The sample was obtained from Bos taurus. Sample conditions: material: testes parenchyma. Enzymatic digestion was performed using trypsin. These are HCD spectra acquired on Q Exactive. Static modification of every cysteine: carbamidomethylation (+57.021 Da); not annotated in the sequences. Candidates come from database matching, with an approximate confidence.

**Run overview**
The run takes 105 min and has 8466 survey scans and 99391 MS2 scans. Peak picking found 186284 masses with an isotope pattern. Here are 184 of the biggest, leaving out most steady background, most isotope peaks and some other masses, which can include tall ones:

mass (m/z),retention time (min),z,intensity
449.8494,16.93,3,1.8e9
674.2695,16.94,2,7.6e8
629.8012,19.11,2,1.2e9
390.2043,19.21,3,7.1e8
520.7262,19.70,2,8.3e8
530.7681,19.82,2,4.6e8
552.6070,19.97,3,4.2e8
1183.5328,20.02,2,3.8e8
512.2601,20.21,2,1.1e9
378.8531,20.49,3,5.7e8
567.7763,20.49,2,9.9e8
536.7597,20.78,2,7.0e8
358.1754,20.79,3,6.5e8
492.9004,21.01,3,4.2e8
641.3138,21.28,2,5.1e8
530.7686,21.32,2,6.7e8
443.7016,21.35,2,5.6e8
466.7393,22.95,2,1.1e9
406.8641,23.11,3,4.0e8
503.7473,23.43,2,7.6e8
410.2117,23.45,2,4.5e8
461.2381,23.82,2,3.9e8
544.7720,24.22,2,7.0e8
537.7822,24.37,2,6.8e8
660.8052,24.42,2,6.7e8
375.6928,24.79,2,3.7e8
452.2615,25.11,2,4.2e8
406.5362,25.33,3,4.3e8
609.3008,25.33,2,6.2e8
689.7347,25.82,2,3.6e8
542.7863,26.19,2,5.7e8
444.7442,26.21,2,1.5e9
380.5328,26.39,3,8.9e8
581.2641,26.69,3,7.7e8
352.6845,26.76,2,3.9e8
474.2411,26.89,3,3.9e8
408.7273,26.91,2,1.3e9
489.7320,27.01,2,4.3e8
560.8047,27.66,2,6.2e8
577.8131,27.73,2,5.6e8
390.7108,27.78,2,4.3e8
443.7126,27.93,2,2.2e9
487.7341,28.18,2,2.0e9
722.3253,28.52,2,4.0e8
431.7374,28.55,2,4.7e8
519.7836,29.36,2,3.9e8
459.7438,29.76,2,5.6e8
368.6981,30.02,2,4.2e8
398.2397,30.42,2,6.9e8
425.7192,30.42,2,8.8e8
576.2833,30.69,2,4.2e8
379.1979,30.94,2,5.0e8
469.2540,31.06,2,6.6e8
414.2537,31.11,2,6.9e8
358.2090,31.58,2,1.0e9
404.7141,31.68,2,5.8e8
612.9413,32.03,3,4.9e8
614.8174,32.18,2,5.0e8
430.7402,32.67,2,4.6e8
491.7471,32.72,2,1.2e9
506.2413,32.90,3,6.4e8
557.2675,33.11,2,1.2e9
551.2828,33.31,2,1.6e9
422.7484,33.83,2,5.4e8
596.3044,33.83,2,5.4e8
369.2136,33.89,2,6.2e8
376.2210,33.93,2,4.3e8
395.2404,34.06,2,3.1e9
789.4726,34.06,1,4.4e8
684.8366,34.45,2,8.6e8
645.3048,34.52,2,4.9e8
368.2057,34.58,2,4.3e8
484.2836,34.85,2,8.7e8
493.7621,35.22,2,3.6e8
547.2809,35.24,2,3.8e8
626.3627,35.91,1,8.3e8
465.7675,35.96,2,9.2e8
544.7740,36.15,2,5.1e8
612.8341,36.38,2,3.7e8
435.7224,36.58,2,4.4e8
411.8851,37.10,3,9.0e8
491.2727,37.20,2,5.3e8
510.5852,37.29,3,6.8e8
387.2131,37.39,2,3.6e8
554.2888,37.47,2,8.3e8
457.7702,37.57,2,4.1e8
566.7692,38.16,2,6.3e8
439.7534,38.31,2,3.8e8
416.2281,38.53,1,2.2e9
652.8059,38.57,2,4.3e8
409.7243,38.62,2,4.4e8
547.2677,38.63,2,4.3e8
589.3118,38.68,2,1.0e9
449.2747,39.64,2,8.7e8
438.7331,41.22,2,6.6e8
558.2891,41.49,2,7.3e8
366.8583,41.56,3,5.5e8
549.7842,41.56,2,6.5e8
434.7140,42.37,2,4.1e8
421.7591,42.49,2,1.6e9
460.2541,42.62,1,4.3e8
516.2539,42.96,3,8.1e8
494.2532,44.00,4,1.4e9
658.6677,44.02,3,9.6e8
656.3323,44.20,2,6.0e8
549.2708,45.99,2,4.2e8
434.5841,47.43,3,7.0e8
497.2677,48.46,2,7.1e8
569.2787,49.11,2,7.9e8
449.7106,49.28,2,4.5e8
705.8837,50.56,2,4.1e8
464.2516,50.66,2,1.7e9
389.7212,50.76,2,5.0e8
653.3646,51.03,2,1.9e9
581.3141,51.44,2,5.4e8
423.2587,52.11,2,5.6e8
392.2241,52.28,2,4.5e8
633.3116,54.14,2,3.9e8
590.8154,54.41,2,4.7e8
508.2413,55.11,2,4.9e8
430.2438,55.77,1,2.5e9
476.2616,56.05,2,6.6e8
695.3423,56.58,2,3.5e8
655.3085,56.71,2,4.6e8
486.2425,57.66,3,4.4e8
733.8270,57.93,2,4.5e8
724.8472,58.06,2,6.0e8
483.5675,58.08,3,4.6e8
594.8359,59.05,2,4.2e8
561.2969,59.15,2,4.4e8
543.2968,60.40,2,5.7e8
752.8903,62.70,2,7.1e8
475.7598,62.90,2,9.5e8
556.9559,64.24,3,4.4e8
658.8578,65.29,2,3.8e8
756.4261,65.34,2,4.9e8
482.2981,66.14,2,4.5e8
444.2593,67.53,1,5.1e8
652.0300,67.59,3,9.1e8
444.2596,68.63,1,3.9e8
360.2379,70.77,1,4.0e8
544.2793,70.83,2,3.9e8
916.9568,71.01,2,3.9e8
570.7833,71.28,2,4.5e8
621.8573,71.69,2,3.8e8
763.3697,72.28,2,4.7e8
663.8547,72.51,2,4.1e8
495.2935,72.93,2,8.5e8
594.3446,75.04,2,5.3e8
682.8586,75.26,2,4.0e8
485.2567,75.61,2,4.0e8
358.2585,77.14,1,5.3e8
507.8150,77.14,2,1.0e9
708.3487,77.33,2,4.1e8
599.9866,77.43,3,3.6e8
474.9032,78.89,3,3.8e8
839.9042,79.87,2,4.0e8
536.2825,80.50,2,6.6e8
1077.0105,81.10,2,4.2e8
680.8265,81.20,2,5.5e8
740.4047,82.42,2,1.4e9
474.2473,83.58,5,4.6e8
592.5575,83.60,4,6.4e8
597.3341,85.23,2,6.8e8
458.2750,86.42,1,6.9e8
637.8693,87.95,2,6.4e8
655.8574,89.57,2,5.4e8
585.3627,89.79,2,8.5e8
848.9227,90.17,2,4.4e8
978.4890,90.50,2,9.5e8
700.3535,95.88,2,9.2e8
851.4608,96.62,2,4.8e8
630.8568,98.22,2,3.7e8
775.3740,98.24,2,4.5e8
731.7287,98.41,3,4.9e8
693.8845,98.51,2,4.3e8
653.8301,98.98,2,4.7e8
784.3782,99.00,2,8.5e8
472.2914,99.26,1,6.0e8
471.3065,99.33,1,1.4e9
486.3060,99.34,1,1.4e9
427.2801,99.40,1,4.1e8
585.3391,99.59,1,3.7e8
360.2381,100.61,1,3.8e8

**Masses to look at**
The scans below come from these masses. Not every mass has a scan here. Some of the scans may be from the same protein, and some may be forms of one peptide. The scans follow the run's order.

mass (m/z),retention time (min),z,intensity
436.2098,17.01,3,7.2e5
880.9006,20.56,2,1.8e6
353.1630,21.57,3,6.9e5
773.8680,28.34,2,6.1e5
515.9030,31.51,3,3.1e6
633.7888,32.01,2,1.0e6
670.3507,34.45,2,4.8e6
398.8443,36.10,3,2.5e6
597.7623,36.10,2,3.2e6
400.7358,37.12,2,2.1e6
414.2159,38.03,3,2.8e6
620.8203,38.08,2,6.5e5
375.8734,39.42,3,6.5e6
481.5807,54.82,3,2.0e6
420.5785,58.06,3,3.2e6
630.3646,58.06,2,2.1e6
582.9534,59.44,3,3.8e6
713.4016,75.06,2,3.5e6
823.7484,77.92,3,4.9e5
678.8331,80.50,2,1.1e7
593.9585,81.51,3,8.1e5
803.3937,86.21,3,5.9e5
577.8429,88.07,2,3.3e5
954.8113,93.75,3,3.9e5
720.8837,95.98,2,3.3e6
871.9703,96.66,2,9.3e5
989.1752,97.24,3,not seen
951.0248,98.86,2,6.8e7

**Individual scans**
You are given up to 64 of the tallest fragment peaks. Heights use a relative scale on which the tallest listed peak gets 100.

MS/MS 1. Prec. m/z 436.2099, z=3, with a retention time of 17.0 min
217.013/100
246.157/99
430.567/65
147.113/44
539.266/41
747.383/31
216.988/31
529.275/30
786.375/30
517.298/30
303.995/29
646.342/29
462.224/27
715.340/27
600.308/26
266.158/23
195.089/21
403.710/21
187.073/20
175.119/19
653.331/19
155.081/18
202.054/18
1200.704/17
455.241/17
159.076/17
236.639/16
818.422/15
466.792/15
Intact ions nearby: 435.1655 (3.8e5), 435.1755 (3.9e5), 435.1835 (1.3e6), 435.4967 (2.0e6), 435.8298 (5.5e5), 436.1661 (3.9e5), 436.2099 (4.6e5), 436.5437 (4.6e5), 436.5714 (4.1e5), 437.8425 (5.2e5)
Plausible peptides:
1. ASAPGHADAPADAR (prob. 99%)
Protein: ALF transcription elongation factor 1 (AFF1, A0AAA9SQ88)
Peak annotations: 159.08 (b2), 175.12 (y1), 246.16 (y2), 462.22 (y9^2), 529.28 (y5), 539.27 (y11^2), 600.31 (y6), 715.34 (y7), 786.38 (y8)

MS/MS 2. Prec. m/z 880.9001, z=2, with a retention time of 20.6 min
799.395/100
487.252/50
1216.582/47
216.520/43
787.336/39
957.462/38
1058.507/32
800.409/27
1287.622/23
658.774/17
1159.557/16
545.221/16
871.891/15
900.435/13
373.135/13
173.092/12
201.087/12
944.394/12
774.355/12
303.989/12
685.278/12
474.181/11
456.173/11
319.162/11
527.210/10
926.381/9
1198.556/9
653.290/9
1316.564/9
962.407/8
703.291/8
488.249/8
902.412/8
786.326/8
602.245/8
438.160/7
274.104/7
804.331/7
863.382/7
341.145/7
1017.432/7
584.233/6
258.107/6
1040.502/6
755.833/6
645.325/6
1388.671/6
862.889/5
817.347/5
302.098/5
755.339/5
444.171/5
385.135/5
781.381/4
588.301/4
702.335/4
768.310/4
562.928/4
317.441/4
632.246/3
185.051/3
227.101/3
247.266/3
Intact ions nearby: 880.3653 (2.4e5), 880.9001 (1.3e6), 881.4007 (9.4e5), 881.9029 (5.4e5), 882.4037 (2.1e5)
Plausible peptides:
1. AEGDTAGTTGTPGGTPAGDK (prob. 99%)
Protein: SWI/SNF-related matrix-associated actin-dependent regulator of chromatin subfamily D member 2 (SMARCD2, E1BJD1)
Peak annotations: 173.09 (a2), 201.09 (b2), 258.11 (b3), 274.10 (internal GDT), 302.10 (internal EGD), 319.16 (y3), 341.15 (internal PAGD), 373.14 (b4), 456.17 (b5-H2O), 474.18 (b5), 487.25 (y5), 527.21 (b6-H2O), 545.22 (b6), 584.23 (b7-H2O), 588.30 (y6), 602.25 (b7), 645.33 (y7), 685.28 (b8-H2O), 702.34 (y8), 703.29 (b8), 781.38 (y9-H2O), 786.33 (b9-H2O), 799.40 (y9), 804.33 (b9), 871.89 (precursor-H2O^2), 900.44 (y10), 944.39 (b11-H2O), 957.46 (y11), 962.41 (b11), 1040.50 (y12-H2O), 1058.51 (y12), 1159.56 (y13), 1198.56 (y14-H2O), 1216.58 (y14), 1287.62 (y15), 1388.67 (y16)

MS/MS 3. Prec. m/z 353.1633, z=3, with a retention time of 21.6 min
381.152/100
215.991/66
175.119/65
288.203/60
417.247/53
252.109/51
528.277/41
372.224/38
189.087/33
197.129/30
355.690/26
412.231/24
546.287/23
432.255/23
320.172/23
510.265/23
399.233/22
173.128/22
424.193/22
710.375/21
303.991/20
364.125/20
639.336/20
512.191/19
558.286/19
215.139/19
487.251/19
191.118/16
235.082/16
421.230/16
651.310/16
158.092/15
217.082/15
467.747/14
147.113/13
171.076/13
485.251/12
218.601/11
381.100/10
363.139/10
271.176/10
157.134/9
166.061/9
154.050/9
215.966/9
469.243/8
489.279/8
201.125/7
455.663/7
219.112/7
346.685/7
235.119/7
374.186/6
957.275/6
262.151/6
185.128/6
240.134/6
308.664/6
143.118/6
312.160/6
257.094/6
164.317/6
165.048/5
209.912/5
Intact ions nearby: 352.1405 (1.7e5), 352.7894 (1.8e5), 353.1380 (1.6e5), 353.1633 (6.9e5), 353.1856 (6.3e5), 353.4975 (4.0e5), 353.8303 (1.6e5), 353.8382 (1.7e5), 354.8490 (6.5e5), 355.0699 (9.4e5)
Plausible peptides:
1. NHEMEEIR (prob. 99%)
Protein: Structural maintenance of chromosomes protein 1A (SMC1A, O97593)
Peak annotations: 158.09 (y1-NH3), 175.12 (y1), 235.08 (b2-NH3), 252.11 (b2), 271.18 (y2-NH3), 288.20 (y2), 363.14 (b3-H2O), 364.13 (b3-NH3), 381.15 (b3), 399.23 (y3-H2O), 417.25 (y3), 512.19 (b4), 528.28 (y4-H2O), 546.29 (y4)

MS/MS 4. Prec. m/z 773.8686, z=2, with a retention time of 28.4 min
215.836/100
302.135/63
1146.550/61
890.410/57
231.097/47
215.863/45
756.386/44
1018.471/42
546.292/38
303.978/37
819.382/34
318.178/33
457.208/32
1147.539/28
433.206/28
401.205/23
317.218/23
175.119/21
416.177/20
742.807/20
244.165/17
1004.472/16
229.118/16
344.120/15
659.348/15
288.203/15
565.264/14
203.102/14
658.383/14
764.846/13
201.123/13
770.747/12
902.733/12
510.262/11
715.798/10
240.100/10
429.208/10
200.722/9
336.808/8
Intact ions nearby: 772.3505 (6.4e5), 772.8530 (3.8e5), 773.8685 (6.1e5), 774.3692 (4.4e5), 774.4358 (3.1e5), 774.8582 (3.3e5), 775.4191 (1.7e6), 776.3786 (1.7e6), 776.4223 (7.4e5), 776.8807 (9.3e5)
Plausible peptides:
1. TEAVQQACNQELR (prob. 99%)
Protein: DNA fragmentation factor subunit alpha (DFFA, Q0VC37)
Peak annotations: 175.12 (y1), 203.10 (a2), 231.10 (b2), 288.20 (y2), 302.14 (b3), 401.21 (b4), 565.26 (y9-NH3^2), 659.35 (y5), 819.38 (y6), 890.41 (y7), 1018.47 (y8), 1146.55 (y9)

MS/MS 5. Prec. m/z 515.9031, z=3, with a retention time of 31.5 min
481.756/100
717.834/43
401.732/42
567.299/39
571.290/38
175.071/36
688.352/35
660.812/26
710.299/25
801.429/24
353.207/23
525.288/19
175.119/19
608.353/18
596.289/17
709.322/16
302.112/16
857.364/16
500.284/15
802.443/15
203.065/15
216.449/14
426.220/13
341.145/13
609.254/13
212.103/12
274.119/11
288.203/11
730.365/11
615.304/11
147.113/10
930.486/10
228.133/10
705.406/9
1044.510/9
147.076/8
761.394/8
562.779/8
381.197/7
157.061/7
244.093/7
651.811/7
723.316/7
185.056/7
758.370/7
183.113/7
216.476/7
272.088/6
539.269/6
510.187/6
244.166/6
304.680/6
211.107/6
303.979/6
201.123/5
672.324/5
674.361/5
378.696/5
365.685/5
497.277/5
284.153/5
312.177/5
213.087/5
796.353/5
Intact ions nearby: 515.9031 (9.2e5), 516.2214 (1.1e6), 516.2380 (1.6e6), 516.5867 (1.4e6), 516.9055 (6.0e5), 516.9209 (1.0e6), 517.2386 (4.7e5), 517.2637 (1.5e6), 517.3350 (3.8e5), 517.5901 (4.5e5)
Plausible peptides:
1. DSSDPNELYVNHR (prob. 99%)
Protein: DNA-directed RNA polymerases I and III subunit RPAC1 (POLR1C, Q32L22)
Peak annotations: 175.07 (a2), 175.12 (y1), 185.06 (b2-H2O), 203.07 (b2), 272.09 (b3-H2O), 312.18 (y2), 341.15 (internal PNE), 426.22 (y3), 525.29 (y4), 562.78 (y9-NH3^2), 571.29 (y9^2), 672.32 (y11^2), 688.35 (y5), 801.43 (y6), 930.49 (y7)

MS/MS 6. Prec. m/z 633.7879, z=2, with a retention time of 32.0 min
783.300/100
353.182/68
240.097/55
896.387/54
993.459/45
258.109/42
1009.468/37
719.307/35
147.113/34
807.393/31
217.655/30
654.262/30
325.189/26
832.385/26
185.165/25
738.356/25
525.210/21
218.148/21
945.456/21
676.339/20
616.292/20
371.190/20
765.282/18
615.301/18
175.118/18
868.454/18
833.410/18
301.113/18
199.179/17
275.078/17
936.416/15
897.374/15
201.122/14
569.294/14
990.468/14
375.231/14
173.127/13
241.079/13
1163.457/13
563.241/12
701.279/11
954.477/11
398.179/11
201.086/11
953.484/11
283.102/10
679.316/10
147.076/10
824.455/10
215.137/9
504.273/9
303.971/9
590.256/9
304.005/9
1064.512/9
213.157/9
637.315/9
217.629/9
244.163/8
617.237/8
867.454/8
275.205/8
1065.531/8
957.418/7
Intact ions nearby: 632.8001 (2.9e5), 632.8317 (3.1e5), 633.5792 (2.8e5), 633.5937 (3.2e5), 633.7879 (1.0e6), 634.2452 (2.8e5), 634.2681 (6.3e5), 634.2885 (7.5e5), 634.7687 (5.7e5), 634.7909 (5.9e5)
Plausible peptides:
1. EQLIEECM[+15.9949]AK (prob. 99%)
Protein: Large ribosomal subunit protein mL64 (GADD45GIP1, A1A4P4)
Peak annotations: 147.11 (y1), 201.12 (y2-NH3), 218.15 (y2), 240.10 (b2-H2O), 241.08 (b2-NH3), 258.11 (b2), 353.18 (b3-H2O), 371.19 (b3), 525.21 (y4), 590.26 (y5-CH4SO), 654.26 (y5), 719.31 (y6-CH4SO), 765.28 (y6-H2O), 783.30 (y6), 832.39 (y7-CH4SO), 896.39 (y7), 1009.47 (y8)

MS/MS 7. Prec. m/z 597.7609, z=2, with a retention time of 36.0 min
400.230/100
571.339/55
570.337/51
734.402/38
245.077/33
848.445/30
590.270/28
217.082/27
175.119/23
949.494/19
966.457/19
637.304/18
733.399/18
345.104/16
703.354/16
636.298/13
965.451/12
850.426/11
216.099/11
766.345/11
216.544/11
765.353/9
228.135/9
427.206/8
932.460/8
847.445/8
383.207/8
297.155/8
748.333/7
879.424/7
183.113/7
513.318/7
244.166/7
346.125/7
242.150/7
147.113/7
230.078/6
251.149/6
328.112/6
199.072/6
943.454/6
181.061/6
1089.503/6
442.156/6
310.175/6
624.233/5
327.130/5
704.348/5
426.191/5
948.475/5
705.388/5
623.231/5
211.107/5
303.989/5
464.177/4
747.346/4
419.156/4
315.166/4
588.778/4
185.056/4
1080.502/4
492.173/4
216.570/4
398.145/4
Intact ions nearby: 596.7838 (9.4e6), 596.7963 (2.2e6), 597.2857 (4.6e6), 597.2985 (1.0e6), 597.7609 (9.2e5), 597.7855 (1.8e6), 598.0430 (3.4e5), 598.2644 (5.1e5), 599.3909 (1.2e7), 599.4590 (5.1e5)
Plausible peptides:
1. DNDFIYHDR (prob. 99%)
Protein: Programmed cell death 6-interacting protein (PDCD6IP, E1BKM4)
Peak annotations: 175.12 (y1), 230.08 (b2), 345.10 (b3), 427.21 (y3), 464.18 (a4), 492.17 (b4), 590.27 (y4), 703.35 (y5), 850.43 (y6), 965.45 (y7)
Further peaks fit a co-eluting peptide: DETNYGIPQR/2 at m/z 596.78, with 245.08 (b2), 346.13 (b3), 400.23 (y3), 513.32 (y4), 570.34 (y5), 623.23 (b5), 733.40 (y6), 847.45 (y7)

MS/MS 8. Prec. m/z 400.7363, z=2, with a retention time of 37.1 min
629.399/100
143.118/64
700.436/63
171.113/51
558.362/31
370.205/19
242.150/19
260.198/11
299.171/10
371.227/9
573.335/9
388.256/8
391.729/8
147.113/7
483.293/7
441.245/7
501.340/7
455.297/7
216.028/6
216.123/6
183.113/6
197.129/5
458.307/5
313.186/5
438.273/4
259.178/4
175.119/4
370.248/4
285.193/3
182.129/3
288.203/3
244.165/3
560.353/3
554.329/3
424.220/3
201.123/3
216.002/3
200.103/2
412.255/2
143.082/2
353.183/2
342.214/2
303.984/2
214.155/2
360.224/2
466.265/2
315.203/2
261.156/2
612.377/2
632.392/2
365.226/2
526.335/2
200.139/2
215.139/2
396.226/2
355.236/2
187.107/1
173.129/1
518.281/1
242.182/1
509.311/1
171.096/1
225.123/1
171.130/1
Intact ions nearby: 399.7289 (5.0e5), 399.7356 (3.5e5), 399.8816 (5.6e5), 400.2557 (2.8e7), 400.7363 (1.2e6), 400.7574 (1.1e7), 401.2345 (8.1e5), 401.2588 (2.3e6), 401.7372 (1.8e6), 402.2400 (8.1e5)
Plausible peptides: no peptide assigned
Some peaks fit a peptide that may have been co-isolated: VAAGLQIK/2 at m/z 400.25, with 147.11 (y1), 171.11 (b2), 242.15 (b3), 260.20 (y2), 299.17 (b4), 388.26 (y3), 412.26 (b5), 501.34 (y4), 558.36 (y5), 629.40 (y6), 700.44 (y7)

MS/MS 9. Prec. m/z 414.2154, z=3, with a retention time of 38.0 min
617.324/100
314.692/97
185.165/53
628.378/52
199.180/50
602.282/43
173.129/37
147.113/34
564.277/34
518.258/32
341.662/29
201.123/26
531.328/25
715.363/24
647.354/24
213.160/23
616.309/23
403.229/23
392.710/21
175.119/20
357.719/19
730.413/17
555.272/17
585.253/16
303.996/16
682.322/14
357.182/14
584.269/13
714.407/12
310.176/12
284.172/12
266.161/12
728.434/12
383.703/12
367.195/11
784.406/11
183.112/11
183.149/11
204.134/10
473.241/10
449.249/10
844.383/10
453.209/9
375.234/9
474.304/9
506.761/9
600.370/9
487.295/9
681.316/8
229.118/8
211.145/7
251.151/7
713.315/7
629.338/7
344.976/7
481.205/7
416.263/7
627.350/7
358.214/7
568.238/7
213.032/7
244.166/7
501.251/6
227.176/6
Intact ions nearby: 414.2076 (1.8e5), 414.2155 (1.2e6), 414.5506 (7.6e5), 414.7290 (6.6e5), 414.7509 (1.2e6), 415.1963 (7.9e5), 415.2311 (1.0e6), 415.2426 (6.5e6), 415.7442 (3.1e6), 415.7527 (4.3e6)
Plausible peptides:
1. LDDLHSLYHK (prob. 99%)
Protein: Golgi-associated PDZ and coiled-coil motif-containing protein (GOPC, E1BAX1)
Peak annotations: 147.11 (y1), 201.12 (a2), 229.12 (b2), 266.16 (y2-H2O), 284.17 (y2), 383.70 (y6-H2O^2), 392.71 (y6^2), 449.25 (y7^2), 506.76 (y8^2), 555.27 (y9-H2O^2), 564.28 (y9^2), 629.34 (y5-H2O), 647.35 (y5), 681.32 (b6), 784.41 (y6)

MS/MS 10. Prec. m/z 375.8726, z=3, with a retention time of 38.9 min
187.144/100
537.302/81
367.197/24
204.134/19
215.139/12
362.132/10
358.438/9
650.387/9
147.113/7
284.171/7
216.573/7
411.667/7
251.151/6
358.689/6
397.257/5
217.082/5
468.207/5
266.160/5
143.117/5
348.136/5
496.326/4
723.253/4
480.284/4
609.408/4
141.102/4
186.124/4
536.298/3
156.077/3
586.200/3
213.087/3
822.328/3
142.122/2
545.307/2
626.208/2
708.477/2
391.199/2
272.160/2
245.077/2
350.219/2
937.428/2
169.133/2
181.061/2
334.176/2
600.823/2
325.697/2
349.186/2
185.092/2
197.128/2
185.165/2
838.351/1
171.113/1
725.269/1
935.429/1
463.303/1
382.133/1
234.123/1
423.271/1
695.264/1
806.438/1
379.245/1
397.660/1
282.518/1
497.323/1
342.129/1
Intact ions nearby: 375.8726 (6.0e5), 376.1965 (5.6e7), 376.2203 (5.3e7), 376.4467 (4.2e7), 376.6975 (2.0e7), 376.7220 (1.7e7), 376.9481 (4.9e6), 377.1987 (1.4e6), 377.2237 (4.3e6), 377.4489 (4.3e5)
Plausible peptides:
1. TDELRNLHK (prob. 45%)
Protein: Protein DEK (DEK, A0AAA9TCH1), if the peptide is right
Peak annotations: 147.11 (y1), 217.08 (b2), 266.16 (y2-H2O), 284.17 (y2), 325.70 (y5-NH3^2), 379.25 (y3-H2O), 397.26 (y3)

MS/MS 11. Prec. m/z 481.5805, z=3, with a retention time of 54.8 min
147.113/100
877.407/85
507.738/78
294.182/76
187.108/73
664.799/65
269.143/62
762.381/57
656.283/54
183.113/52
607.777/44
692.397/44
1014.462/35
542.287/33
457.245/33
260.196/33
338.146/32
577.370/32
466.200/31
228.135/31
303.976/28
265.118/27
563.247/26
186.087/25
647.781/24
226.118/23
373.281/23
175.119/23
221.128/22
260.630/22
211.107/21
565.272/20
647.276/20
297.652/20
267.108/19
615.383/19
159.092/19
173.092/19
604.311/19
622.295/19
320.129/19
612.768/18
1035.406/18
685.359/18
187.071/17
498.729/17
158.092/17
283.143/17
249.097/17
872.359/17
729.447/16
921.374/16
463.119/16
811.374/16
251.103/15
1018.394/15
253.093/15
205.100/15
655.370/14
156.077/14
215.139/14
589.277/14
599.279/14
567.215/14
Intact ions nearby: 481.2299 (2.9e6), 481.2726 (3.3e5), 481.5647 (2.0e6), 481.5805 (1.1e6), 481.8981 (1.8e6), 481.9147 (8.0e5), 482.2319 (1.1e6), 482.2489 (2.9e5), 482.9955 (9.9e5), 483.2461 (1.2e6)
Plausible peptides:
1. AEHQVGEDGFLLK (prob. 99%)
Protein: Signal transducer and activator of transcription 5A (STAT5A, Q95115) (or a close relative)
Peak annotations: 147.11 (y1), 173.09 (a2), 260.20 (y2), 283.14 (b5^2), 338.15 (b3), 373.28 (y3), 466.20 (b4), 565.27 (b5), 577.37 (y5), 622.30 (b6), 692.40 (y6)
Further peaks fit a co-eluting peptide: LNAEHDGTFYFK/3 at m/z 481.23, with 228.14 (b2), 294.18 (y2), 457.25 (y3), 604.31 (y4), 762.38 (y6), 877.41 (y7), 1014.46 (y8)

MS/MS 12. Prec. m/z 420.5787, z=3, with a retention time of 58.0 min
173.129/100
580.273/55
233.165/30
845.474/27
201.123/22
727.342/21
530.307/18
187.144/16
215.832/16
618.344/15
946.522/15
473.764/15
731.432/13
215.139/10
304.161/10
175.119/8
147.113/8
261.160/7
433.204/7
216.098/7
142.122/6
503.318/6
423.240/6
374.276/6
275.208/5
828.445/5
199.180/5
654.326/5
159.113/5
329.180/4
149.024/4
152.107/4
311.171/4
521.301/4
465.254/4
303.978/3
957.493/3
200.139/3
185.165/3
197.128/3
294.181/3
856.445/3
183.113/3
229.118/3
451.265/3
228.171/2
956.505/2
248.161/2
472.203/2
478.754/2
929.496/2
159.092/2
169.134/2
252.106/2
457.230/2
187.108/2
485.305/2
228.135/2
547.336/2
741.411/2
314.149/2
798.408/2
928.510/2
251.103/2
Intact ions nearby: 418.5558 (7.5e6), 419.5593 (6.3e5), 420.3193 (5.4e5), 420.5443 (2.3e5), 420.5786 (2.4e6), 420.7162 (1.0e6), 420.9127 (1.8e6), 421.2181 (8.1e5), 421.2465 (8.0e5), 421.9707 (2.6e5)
Plausible peptides:
1. SLLTNLDEVKK (prob. 99%)
Protein: Programmed cell death 6-interacting protein (PDCD6IP, E1BKM4)
Peak annotations: 147.11 (y1), 173.13 (a2), 183.11 (b2-H2O), 187.14 (internal LT-CO), 197.13 (internal LT-H2O), 200.14 (internal NL-CO), 201.12 (b2), 215.14 (internal LT), 216.10 (internal TN), 228.14 (internal NL), 228.17 (internal VK), 229.12 (internal LD), 275.21 (y2), 311.17 (internal LTN-H2O), 329.18 (internal LTN), 374.28 (y3), 423.24 (y7^2), 457.23 (internal LDEV), 465.25 (y8-NH3^2), 472.20 (internal NLDE), 473.76 (y8^2), 485.31 (y4-H2O), 503.32 (y4), 521.30 (y9-H2O^2), 530.31 (y9^2), 618.34 (y5), 731.43 (y6), 828.45 (y7-NH3), 845.47 (y7), 928.51 (y8-H2O), 929.50 (y8-NH3), 946.52 (y8)

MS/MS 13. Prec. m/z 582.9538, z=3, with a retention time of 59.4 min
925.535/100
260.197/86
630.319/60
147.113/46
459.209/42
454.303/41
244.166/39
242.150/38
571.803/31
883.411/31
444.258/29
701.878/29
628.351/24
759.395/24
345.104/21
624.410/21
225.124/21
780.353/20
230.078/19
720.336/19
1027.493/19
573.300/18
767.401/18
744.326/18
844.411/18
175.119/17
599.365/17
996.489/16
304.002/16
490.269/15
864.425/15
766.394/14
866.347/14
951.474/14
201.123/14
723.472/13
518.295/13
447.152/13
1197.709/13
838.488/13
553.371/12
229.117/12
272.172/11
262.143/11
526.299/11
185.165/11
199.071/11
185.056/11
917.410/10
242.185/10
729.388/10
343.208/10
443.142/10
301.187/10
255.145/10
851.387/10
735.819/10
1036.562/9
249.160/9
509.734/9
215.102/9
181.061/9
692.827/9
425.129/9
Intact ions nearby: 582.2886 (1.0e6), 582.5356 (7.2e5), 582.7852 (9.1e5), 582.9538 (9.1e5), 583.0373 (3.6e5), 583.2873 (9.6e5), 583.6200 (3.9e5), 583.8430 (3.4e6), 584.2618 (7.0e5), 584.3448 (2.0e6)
Plausible peptides:
1. DNDFIYHDRVPDLK (prob. 99%)
Protein: Programmed cell death 6-interacting protein (PDCD6IP, E1BKM4)
Peak annotations: 147.11 (y1), 230.08 (b2), 242.19 (y2-H2O), 260.20 (y2), 345.10 (b3), 490.27 (y8^2), 571.80 (y9^2), 628.35 (y10^2), 701.88 (y11^2), 735.82 (b12-NH3^2), 744.33 (b12^2), 759.40 (y12^2)
Further peaks fit a co-eluting peptide: LQSDVAVPIPK/2 at m/z 583.84, with 242.15 (b2), 244.17 (y2), 454.30 (y4), 553.37 (y5), 624.41 (y6), 723.47 (y7), 925.54 (y9)

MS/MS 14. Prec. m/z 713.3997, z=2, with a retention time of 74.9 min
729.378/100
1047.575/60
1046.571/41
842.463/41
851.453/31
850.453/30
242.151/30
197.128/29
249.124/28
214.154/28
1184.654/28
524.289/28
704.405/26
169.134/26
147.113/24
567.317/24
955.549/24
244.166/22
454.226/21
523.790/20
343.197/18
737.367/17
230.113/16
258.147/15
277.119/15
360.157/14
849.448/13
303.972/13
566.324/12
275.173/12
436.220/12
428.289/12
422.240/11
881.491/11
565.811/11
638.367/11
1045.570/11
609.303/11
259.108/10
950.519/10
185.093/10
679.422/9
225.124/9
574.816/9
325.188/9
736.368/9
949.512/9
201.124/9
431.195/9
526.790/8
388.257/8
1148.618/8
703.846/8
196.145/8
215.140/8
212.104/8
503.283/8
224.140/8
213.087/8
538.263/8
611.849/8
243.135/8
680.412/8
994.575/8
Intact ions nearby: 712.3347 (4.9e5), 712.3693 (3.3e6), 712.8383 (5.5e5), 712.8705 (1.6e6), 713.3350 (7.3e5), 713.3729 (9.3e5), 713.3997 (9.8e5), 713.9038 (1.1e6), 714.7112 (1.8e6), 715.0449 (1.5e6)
Plausible peptides:
1. QLTQLLPEDLQK (prob. 99%)
Protein: 5'-deoxynucleotidase HDDC2 (HDDC2, Q0P565)
Peak annotations: 147.11 (y1), 197.13 (internal LT-H2O), 212.10 (internal TQ-H2O), 214.15 (a2), 215.14 (internal LT), 224.14 (b2-H2O), 225.12 (b2-NH3), 230.11 (internal TQ), 242.15 (b2), 258.15 (y2-NH3), 275.17 (y2), 325.19 (b3-H2O), 343.20 (b3), 388.26 (y3), 454.23 (b4-NH3), 503.28 (y4), 567.32 (b5-NH3), 679.42 (b6-H2O), 729.38 (y6), 842.46 (y7), 955.55 (y8), 1184.65 (y10)

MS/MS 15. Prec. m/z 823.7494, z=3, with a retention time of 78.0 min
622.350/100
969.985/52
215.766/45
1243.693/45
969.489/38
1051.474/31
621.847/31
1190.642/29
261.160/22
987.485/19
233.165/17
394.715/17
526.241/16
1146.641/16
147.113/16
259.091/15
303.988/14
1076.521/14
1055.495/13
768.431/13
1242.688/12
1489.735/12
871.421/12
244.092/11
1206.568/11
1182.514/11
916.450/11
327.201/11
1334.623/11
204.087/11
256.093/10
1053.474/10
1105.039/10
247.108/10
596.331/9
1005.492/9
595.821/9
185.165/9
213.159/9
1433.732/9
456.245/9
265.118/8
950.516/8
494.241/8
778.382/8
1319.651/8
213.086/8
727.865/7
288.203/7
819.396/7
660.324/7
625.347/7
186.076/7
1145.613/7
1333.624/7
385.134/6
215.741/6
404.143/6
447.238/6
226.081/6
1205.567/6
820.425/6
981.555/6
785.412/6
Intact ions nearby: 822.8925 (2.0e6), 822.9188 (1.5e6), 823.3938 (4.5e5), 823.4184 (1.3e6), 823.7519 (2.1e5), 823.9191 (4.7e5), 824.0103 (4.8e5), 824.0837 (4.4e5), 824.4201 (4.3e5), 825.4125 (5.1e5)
Plausible peptides:
1. LFVGDPVWTPYNRPSDHLEAR (prob. 90%)
Protein: Acireductone dioxygenase (ADI1, Q3ZBL1)
Peak annotations: 233.17 (a2), 261.16 (b2), 625.35 (y5), 727.87 (y12^2), 778.38 (y13^2), 871.42 (y14^2), 969.49 (y16^2), 969.99 (y16^2 M+1), 1055.50 (y18^2), 1105.04 (y19^2)
Further peaks fit a co-eluting peptide: VINEPTAAALAYGLDK/2 at m/z 823.44, with 147.11 (y1), 213.16 (b2), 327.20 (b3), 456.25 (b4), 1190.64 (y12), 1433.73 (y14)

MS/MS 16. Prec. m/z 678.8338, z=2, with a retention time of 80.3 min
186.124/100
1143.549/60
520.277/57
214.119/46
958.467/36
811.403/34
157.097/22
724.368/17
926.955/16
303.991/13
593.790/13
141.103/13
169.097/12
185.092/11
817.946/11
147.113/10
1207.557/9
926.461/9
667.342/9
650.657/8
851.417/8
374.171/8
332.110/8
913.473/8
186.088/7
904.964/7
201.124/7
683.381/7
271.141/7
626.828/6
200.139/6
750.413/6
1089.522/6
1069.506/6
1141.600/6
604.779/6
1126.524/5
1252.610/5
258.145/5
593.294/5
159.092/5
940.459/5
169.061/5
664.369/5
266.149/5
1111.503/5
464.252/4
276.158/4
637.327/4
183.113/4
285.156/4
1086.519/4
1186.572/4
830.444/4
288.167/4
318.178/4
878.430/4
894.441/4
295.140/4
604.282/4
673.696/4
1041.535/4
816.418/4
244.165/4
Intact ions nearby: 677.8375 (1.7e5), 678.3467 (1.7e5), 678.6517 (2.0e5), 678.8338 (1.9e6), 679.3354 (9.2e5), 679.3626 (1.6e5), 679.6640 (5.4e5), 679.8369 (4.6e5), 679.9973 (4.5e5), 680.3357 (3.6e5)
Plausible peptides:
1. NVGQFSGFPFEK (prob. 99%)
Protein: Protein DEK (DEK, A0AAA9TCH1)
Peak annotations: 147.11 (y1), 157.10 (internal VG), 186.09 (internal GQ), 186.12 (a2), 214.12 (b2), 258.15 (y2-H2O), 271.14 (b3), 276.16 (y2), 285.16 (internal VGQ), 374.17 (internal PFE), 520.28 (y4), 667.34 (y5), 724.37 (y6), 811.40 (y7), 940.46 (y8-H2O), 958.47 (y8), 1069.51 (y9-NH3), 1086.52 (y9), 1126.52 (y10-NH3), 1143.55 (y10)

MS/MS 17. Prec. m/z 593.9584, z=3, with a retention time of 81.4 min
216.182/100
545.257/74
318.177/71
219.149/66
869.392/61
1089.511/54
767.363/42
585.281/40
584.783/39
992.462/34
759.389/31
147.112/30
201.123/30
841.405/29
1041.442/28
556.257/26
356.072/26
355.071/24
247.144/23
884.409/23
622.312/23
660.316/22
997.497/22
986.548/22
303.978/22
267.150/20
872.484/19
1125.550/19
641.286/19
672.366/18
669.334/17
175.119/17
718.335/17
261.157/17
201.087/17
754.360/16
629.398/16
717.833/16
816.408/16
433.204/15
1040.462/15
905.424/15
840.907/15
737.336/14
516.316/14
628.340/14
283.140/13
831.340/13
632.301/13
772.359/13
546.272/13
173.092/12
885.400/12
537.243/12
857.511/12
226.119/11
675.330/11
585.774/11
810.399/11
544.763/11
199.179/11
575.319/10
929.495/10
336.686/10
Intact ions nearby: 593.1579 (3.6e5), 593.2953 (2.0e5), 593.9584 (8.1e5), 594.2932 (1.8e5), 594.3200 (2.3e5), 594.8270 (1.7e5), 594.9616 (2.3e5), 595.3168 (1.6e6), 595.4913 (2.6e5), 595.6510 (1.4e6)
Plausible peptides:
1. VFVDGHQLFDFYHR (prob. 99%)
Protein: Galectin (LGALSL, A0A3Q1MR14)
Peak annotations: 175.12 (y1), 219.15 (a2), 247.14 (b2), 622.31 (y4), 660.32 (y10^2), 717.83 (y11^2), 718.34 (y11^2 M+1), 737.34 (y5), 767.36 (y12^2), 840.91 (y13^2), 841.41 (y13^2 M+1), 884.41 (y6), 997.50 (y7), 1125.55 (y8)

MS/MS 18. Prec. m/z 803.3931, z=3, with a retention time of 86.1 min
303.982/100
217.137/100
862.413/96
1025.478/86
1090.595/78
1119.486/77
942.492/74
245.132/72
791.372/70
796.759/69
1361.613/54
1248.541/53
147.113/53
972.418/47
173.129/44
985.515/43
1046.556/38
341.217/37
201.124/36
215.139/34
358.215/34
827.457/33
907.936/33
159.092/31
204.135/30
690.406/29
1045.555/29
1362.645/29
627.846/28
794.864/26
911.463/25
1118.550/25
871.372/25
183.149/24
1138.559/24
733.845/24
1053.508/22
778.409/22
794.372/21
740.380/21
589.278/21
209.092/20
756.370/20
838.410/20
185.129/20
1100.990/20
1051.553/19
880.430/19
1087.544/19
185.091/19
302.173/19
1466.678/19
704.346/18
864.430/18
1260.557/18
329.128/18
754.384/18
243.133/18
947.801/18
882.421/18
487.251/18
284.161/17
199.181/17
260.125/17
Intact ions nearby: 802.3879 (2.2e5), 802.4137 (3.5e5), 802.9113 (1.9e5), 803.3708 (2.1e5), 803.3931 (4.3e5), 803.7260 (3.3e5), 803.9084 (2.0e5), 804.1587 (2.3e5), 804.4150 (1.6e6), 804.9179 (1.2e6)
Plausible peptides:
1. TVTLQGNLDPCALYASEEEIGK (prob. 99%)
Protein: Uroporphyrinogen decarboxylase (UROD, A0AAA9RWR1)
Peak annotations: 147.11 (y1), 173.13 (a2), 201.12 (b2), 204.14 (y2), 284.16 (b3-H2O), 302.17 (b3), 329.13 (internal PCA), 704.35 (y6), 733.85 (y13^2), 791.37 (y7), 827.46 (b8), 862.41 (y8), 942.49 (b9), 1025.48 (y9), 1138.56 (y10), 1466.68 (y13)

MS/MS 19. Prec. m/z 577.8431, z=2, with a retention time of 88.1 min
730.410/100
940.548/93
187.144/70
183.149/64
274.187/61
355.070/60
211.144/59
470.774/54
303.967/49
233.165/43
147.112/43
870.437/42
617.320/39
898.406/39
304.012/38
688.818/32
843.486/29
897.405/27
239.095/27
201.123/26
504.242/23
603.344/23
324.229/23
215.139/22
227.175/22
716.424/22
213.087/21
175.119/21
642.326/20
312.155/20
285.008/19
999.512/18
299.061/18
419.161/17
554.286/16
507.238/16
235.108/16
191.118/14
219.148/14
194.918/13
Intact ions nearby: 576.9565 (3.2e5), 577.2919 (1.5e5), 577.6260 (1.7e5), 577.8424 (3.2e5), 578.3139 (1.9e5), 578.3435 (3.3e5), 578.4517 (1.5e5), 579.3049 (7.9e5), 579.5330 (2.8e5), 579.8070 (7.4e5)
Plausible peptides:
1. TLPILLDDVR (prob. 99%)
Protein: Soluble scavenger receptor cysteine-rich domain-containing protein SSC5D (HHIPL1, F1MI35)
Peak annotations: 175.12 (y1), 187.14 (a2), 215.14 (b2), 274.19 (y2), 324.23 (internal LPI), 470.77 (y8^2), 504.24 (y4), 617.32 (y5), 730.41 (y6), 843.49 (y7), 940.55 (y8)

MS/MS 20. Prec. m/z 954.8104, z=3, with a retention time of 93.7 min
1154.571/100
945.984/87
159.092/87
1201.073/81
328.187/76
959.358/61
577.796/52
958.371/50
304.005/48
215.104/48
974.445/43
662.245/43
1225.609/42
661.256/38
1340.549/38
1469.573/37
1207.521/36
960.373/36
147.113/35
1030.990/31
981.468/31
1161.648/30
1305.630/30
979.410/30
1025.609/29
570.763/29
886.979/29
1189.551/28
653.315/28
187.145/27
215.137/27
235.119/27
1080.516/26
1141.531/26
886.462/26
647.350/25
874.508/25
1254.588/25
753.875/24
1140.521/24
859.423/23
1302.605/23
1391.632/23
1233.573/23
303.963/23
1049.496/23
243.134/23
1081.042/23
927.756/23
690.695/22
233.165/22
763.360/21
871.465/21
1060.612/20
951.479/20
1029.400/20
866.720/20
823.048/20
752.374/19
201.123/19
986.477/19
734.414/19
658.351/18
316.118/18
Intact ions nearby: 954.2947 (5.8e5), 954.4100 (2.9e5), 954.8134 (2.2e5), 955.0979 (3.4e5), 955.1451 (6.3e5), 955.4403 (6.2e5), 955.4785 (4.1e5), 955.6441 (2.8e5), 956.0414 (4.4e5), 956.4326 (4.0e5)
Plausible peptides:
1. LALVHDMAECIVGDIAPADNVPREEK (prob. 90%)
Protein: 5'-deoxynucleotidase HDDC2 (HDDC2, Q0P565)
Peak annotations: 147.11 (y1), 570.76 (b10^2), 577.80 (y10^2), 658.35 (y5), 871.47 (y7), 986.48 (y8), 1140.52 (b10), 1141.53 (b10 M+1), 1154.57 (y10), 1225.61 (y11), 1233.57 (y22^2)

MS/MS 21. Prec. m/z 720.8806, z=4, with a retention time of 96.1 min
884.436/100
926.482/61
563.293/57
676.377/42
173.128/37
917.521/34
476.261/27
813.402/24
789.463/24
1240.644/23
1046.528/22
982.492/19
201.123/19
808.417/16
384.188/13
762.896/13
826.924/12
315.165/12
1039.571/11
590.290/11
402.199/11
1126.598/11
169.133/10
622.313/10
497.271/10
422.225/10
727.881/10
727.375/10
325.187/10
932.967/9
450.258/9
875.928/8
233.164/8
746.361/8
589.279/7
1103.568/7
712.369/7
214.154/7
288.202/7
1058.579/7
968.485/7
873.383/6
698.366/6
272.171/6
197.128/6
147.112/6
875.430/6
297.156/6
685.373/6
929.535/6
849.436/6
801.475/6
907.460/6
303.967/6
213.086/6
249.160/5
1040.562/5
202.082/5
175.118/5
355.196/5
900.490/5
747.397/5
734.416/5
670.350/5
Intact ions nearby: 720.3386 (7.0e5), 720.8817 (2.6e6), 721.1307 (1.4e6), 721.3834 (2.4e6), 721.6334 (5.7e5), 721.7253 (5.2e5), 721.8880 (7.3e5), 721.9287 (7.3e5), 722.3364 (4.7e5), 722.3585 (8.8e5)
Plausible peptides:
1. LYVELHRGEELGGAQDPVQLLSGFPR (prob. 99%)
Protein: UBX domain-containing protein 1 (UBXN1, Q32KW2)
Peak annotations: 169.13 (internal PV-CO), 175.12 (y1), 197.13 (internal PV), 213.09 (internal DP), 249.16 (a2), 272.17 (y2), 325.19 (internal PVQ), 450.26 (y8-H2O^2), 476.26 (y4), 563.29 (y5), 622.31 (b17^3), 670.35 (b11^2), 676.38 (y6), 727.38 (b13^2), 727.88 (b13^2 M+1), 762.90 (b14^2), 789.46 (y7), 826.92 (b15^2), 875.43 (b16-H2O^2), 875.93 (b16-NH3^2), 884.44 (b16^2), 900.49 (y8-NH3), 917.52 (y8), 932.97 (b17^2), 982.49 (b18^2), 1046.53 (b19^2)
Further peaks fit a co-eluting peptide: SINSILDYISTSK/2 at m/z 720.88, with 147.11 (y1), 201.12 (b2), 315.17 (b3), 402.20 (b4), 422.23 (y4), 813.40 (y7), 926.48 (y8), 1039.57 (y9), 1126.60 (y10), 1240.64 (y11)

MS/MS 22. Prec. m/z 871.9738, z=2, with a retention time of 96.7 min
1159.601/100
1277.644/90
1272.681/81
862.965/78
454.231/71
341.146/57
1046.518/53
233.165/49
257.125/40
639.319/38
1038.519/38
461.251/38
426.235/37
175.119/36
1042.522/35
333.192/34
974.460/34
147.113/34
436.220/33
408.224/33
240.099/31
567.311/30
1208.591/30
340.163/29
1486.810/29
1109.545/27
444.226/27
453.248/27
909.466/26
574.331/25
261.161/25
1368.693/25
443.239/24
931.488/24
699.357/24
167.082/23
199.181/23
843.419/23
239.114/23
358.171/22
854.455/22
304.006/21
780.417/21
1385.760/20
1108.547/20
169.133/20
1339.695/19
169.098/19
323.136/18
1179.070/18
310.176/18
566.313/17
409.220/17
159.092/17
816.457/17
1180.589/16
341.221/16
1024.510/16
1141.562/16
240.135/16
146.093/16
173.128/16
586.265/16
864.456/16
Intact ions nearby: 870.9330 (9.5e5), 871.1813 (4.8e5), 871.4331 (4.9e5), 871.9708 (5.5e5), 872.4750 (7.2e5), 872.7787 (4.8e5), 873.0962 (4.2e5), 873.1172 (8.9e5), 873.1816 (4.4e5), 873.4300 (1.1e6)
Plausible peptides:
1. QQTIILDDELIQWK (prob. 99%)
Protein: Signal transducer and activator of transcription 5A (STAT5A, Q95115) (or a close relative)
Peak annotations: 147.11 (y1), 159.09 (immonium W), 239.11 (b2-H2O), 240.10 (b2-NH3), 257.13 (b2), 333.19 (y2), 340.16 (b3-H2O), 341.15 (b3-NH3), 358.17 (b3), 443.24 (y3-H2O), 444.23 (y3-NH3), 453.25 (b4-H2O), 454.23 (b4-NH3), 461.25 (y3), 567.31 (b5-NH3), 574.33 (y4), 816.46 (y6), 862.97 (precursor-H2O^2), 909.47 (b8-H2O), 931.49 (y7), 1038.52 (b9-H2O), 1046.52 (y8), 1159.60 (y9), 1272.68 (y10), 1385.76 (y11), 1486.81 (y12)
Further peaks fit a co-eluting peptide: YPSPPVGSVSAPSLPAAEETLEYVR/3 at m/z 872.78, with 175.12 (y1), 1042.52 (b11), 1109.55 (y9), 1180.59 (y10), 1277.64 (y11), 1339.70 (b14)

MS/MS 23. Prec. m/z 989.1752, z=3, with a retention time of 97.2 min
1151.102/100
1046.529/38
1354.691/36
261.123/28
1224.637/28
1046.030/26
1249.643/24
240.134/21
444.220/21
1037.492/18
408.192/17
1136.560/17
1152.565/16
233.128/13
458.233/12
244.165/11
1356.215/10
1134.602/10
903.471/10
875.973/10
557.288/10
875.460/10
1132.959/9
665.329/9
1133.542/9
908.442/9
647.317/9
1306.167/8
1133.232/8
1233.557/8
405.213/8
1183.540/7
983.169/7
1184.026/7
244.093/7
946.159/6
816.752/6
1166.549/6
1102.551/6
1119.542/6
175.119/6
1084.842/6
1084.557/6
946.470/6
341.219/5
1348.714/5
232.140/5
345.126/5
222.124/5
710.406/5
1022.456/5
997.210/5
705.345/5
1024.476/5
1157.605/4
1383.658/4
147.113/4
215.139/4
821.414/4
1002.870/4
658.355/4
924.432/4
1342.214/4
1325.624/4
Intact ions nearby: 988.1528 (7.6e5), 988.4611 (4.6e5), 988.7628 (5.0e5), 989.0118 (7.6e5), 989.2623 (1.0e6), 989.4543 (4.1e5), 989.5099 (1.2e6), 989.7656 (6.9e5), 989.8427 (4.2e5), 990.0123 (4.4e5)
Plausible peptides:
1. EKPYFPIPEDYTFIQNVPLEDRVR (prob. 90%)
Protein: Heterogeneous nuclear ribonucleoprotein U (HNRNPU, A2VDN7)
Peak annotations: 175.12 (y1), 240.13 (b2-H2O), 408.19 (internal PYF), 647.32 (b5-H2O), 665.33 (b5), 875.46 (b7), 946.16 (y23^3), 983.17 (precursor-H2O^3), 1046.03 (y17^2), 1046.53 (y17^2 M+1), 1151.10 (y19^2), 1224.64 (y20^2), 1306.17 (y21^2), 1354.69 (y22^2)

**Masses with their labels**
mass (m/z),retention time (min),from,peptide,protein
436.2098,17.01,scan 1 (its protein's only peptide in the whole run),ASAPGHADAPADAR,AFF1 (rests on one peptide)
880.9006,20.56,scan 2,AEGDTAGTTGTPGGTPAGDK,SMARCD2
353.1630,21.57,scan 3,NHEMEEIR,SMC1A
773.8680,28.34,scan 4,TEAVQQACNQELR,DFFA
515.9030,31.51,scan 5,DSSDPNELYVNHR,POLR1C
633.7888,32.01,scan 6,EQLIEECM[+15.9949]AK,GADD45GIP1
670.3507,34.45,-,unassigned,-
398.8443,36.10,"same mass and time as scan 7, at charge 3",DNDFIYHDR,PDCD6IP
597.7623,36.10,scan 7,DNDFIYHDR,PDCD6IP
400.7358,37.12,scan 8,unassigned,-
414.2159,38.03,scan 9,LDDLHSLYHK,GOPC
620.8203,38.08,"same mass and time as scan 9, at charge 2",LDDLHSLYHK,GOPC
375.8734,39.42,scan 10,TDELRNLHK (only a guess),"DEK, if the peptide is right"
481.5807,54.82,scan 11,AEHQVGEDGFLLK,STAT5A (or a close relative)
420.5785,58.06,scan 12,SLLTNLDEVKK,PDCD6IP
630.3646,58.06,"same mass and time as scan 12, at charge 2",SLLTNLDEVKK,PDCD6IP
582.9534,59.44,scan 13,DNDFIYHDRVPDLK,PDCD6IP
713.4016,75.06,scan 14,QLTQLLPEDLQK,HDDC2
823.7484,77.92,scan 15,LFVGDPVWTPYNRPSDHLEAR,ADI1
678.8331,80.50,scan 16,NVGQFSGFPFEK,DEK
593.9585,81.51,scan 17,VFVDGHQLFDFYHR,LGALSL
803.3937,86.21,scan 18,TVTLQGNLDPCALYASEEEIGK,UROD
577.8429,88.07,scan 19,TLPILLDDVR,HHIPL1
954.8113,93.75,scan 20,LALVHDMAECIVGDIAPADNVPREEK,HDDC2
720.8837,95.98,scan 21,LYVELHRGEELGGAQDPVQLLSGFPR,UBXN1
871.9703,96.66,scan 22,QQTIILDDELIQWK,STAT5A (or a close relative)
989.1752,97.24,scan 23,EKPYFPIPEDYTFIQNVPLEDRVR,HNRNPU
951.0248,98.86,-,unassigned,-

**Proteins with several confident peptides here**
- Scans 7, 12 and 13: 3 peptides of Programmed cell death 6-interacting protein (PDCD6IP, E1BKM4). These scans cover residues 319-332 and 559-569 of its 880 residues.
- Scans 11 and 22: 2 peptides of Signal transducer and activator of transcription 5A (STAT5A, Q95115). These scans cover residues 72-84 and 243-256 of its 794 residues. Each could also come from a close relative.
- Scans 14 and 20: 2 peptides of 5'-deoxynucleotidase HDDC2 (HDDC2, Q0P565). These scans cover residues 74-99 and 109-120 of its 205 residues.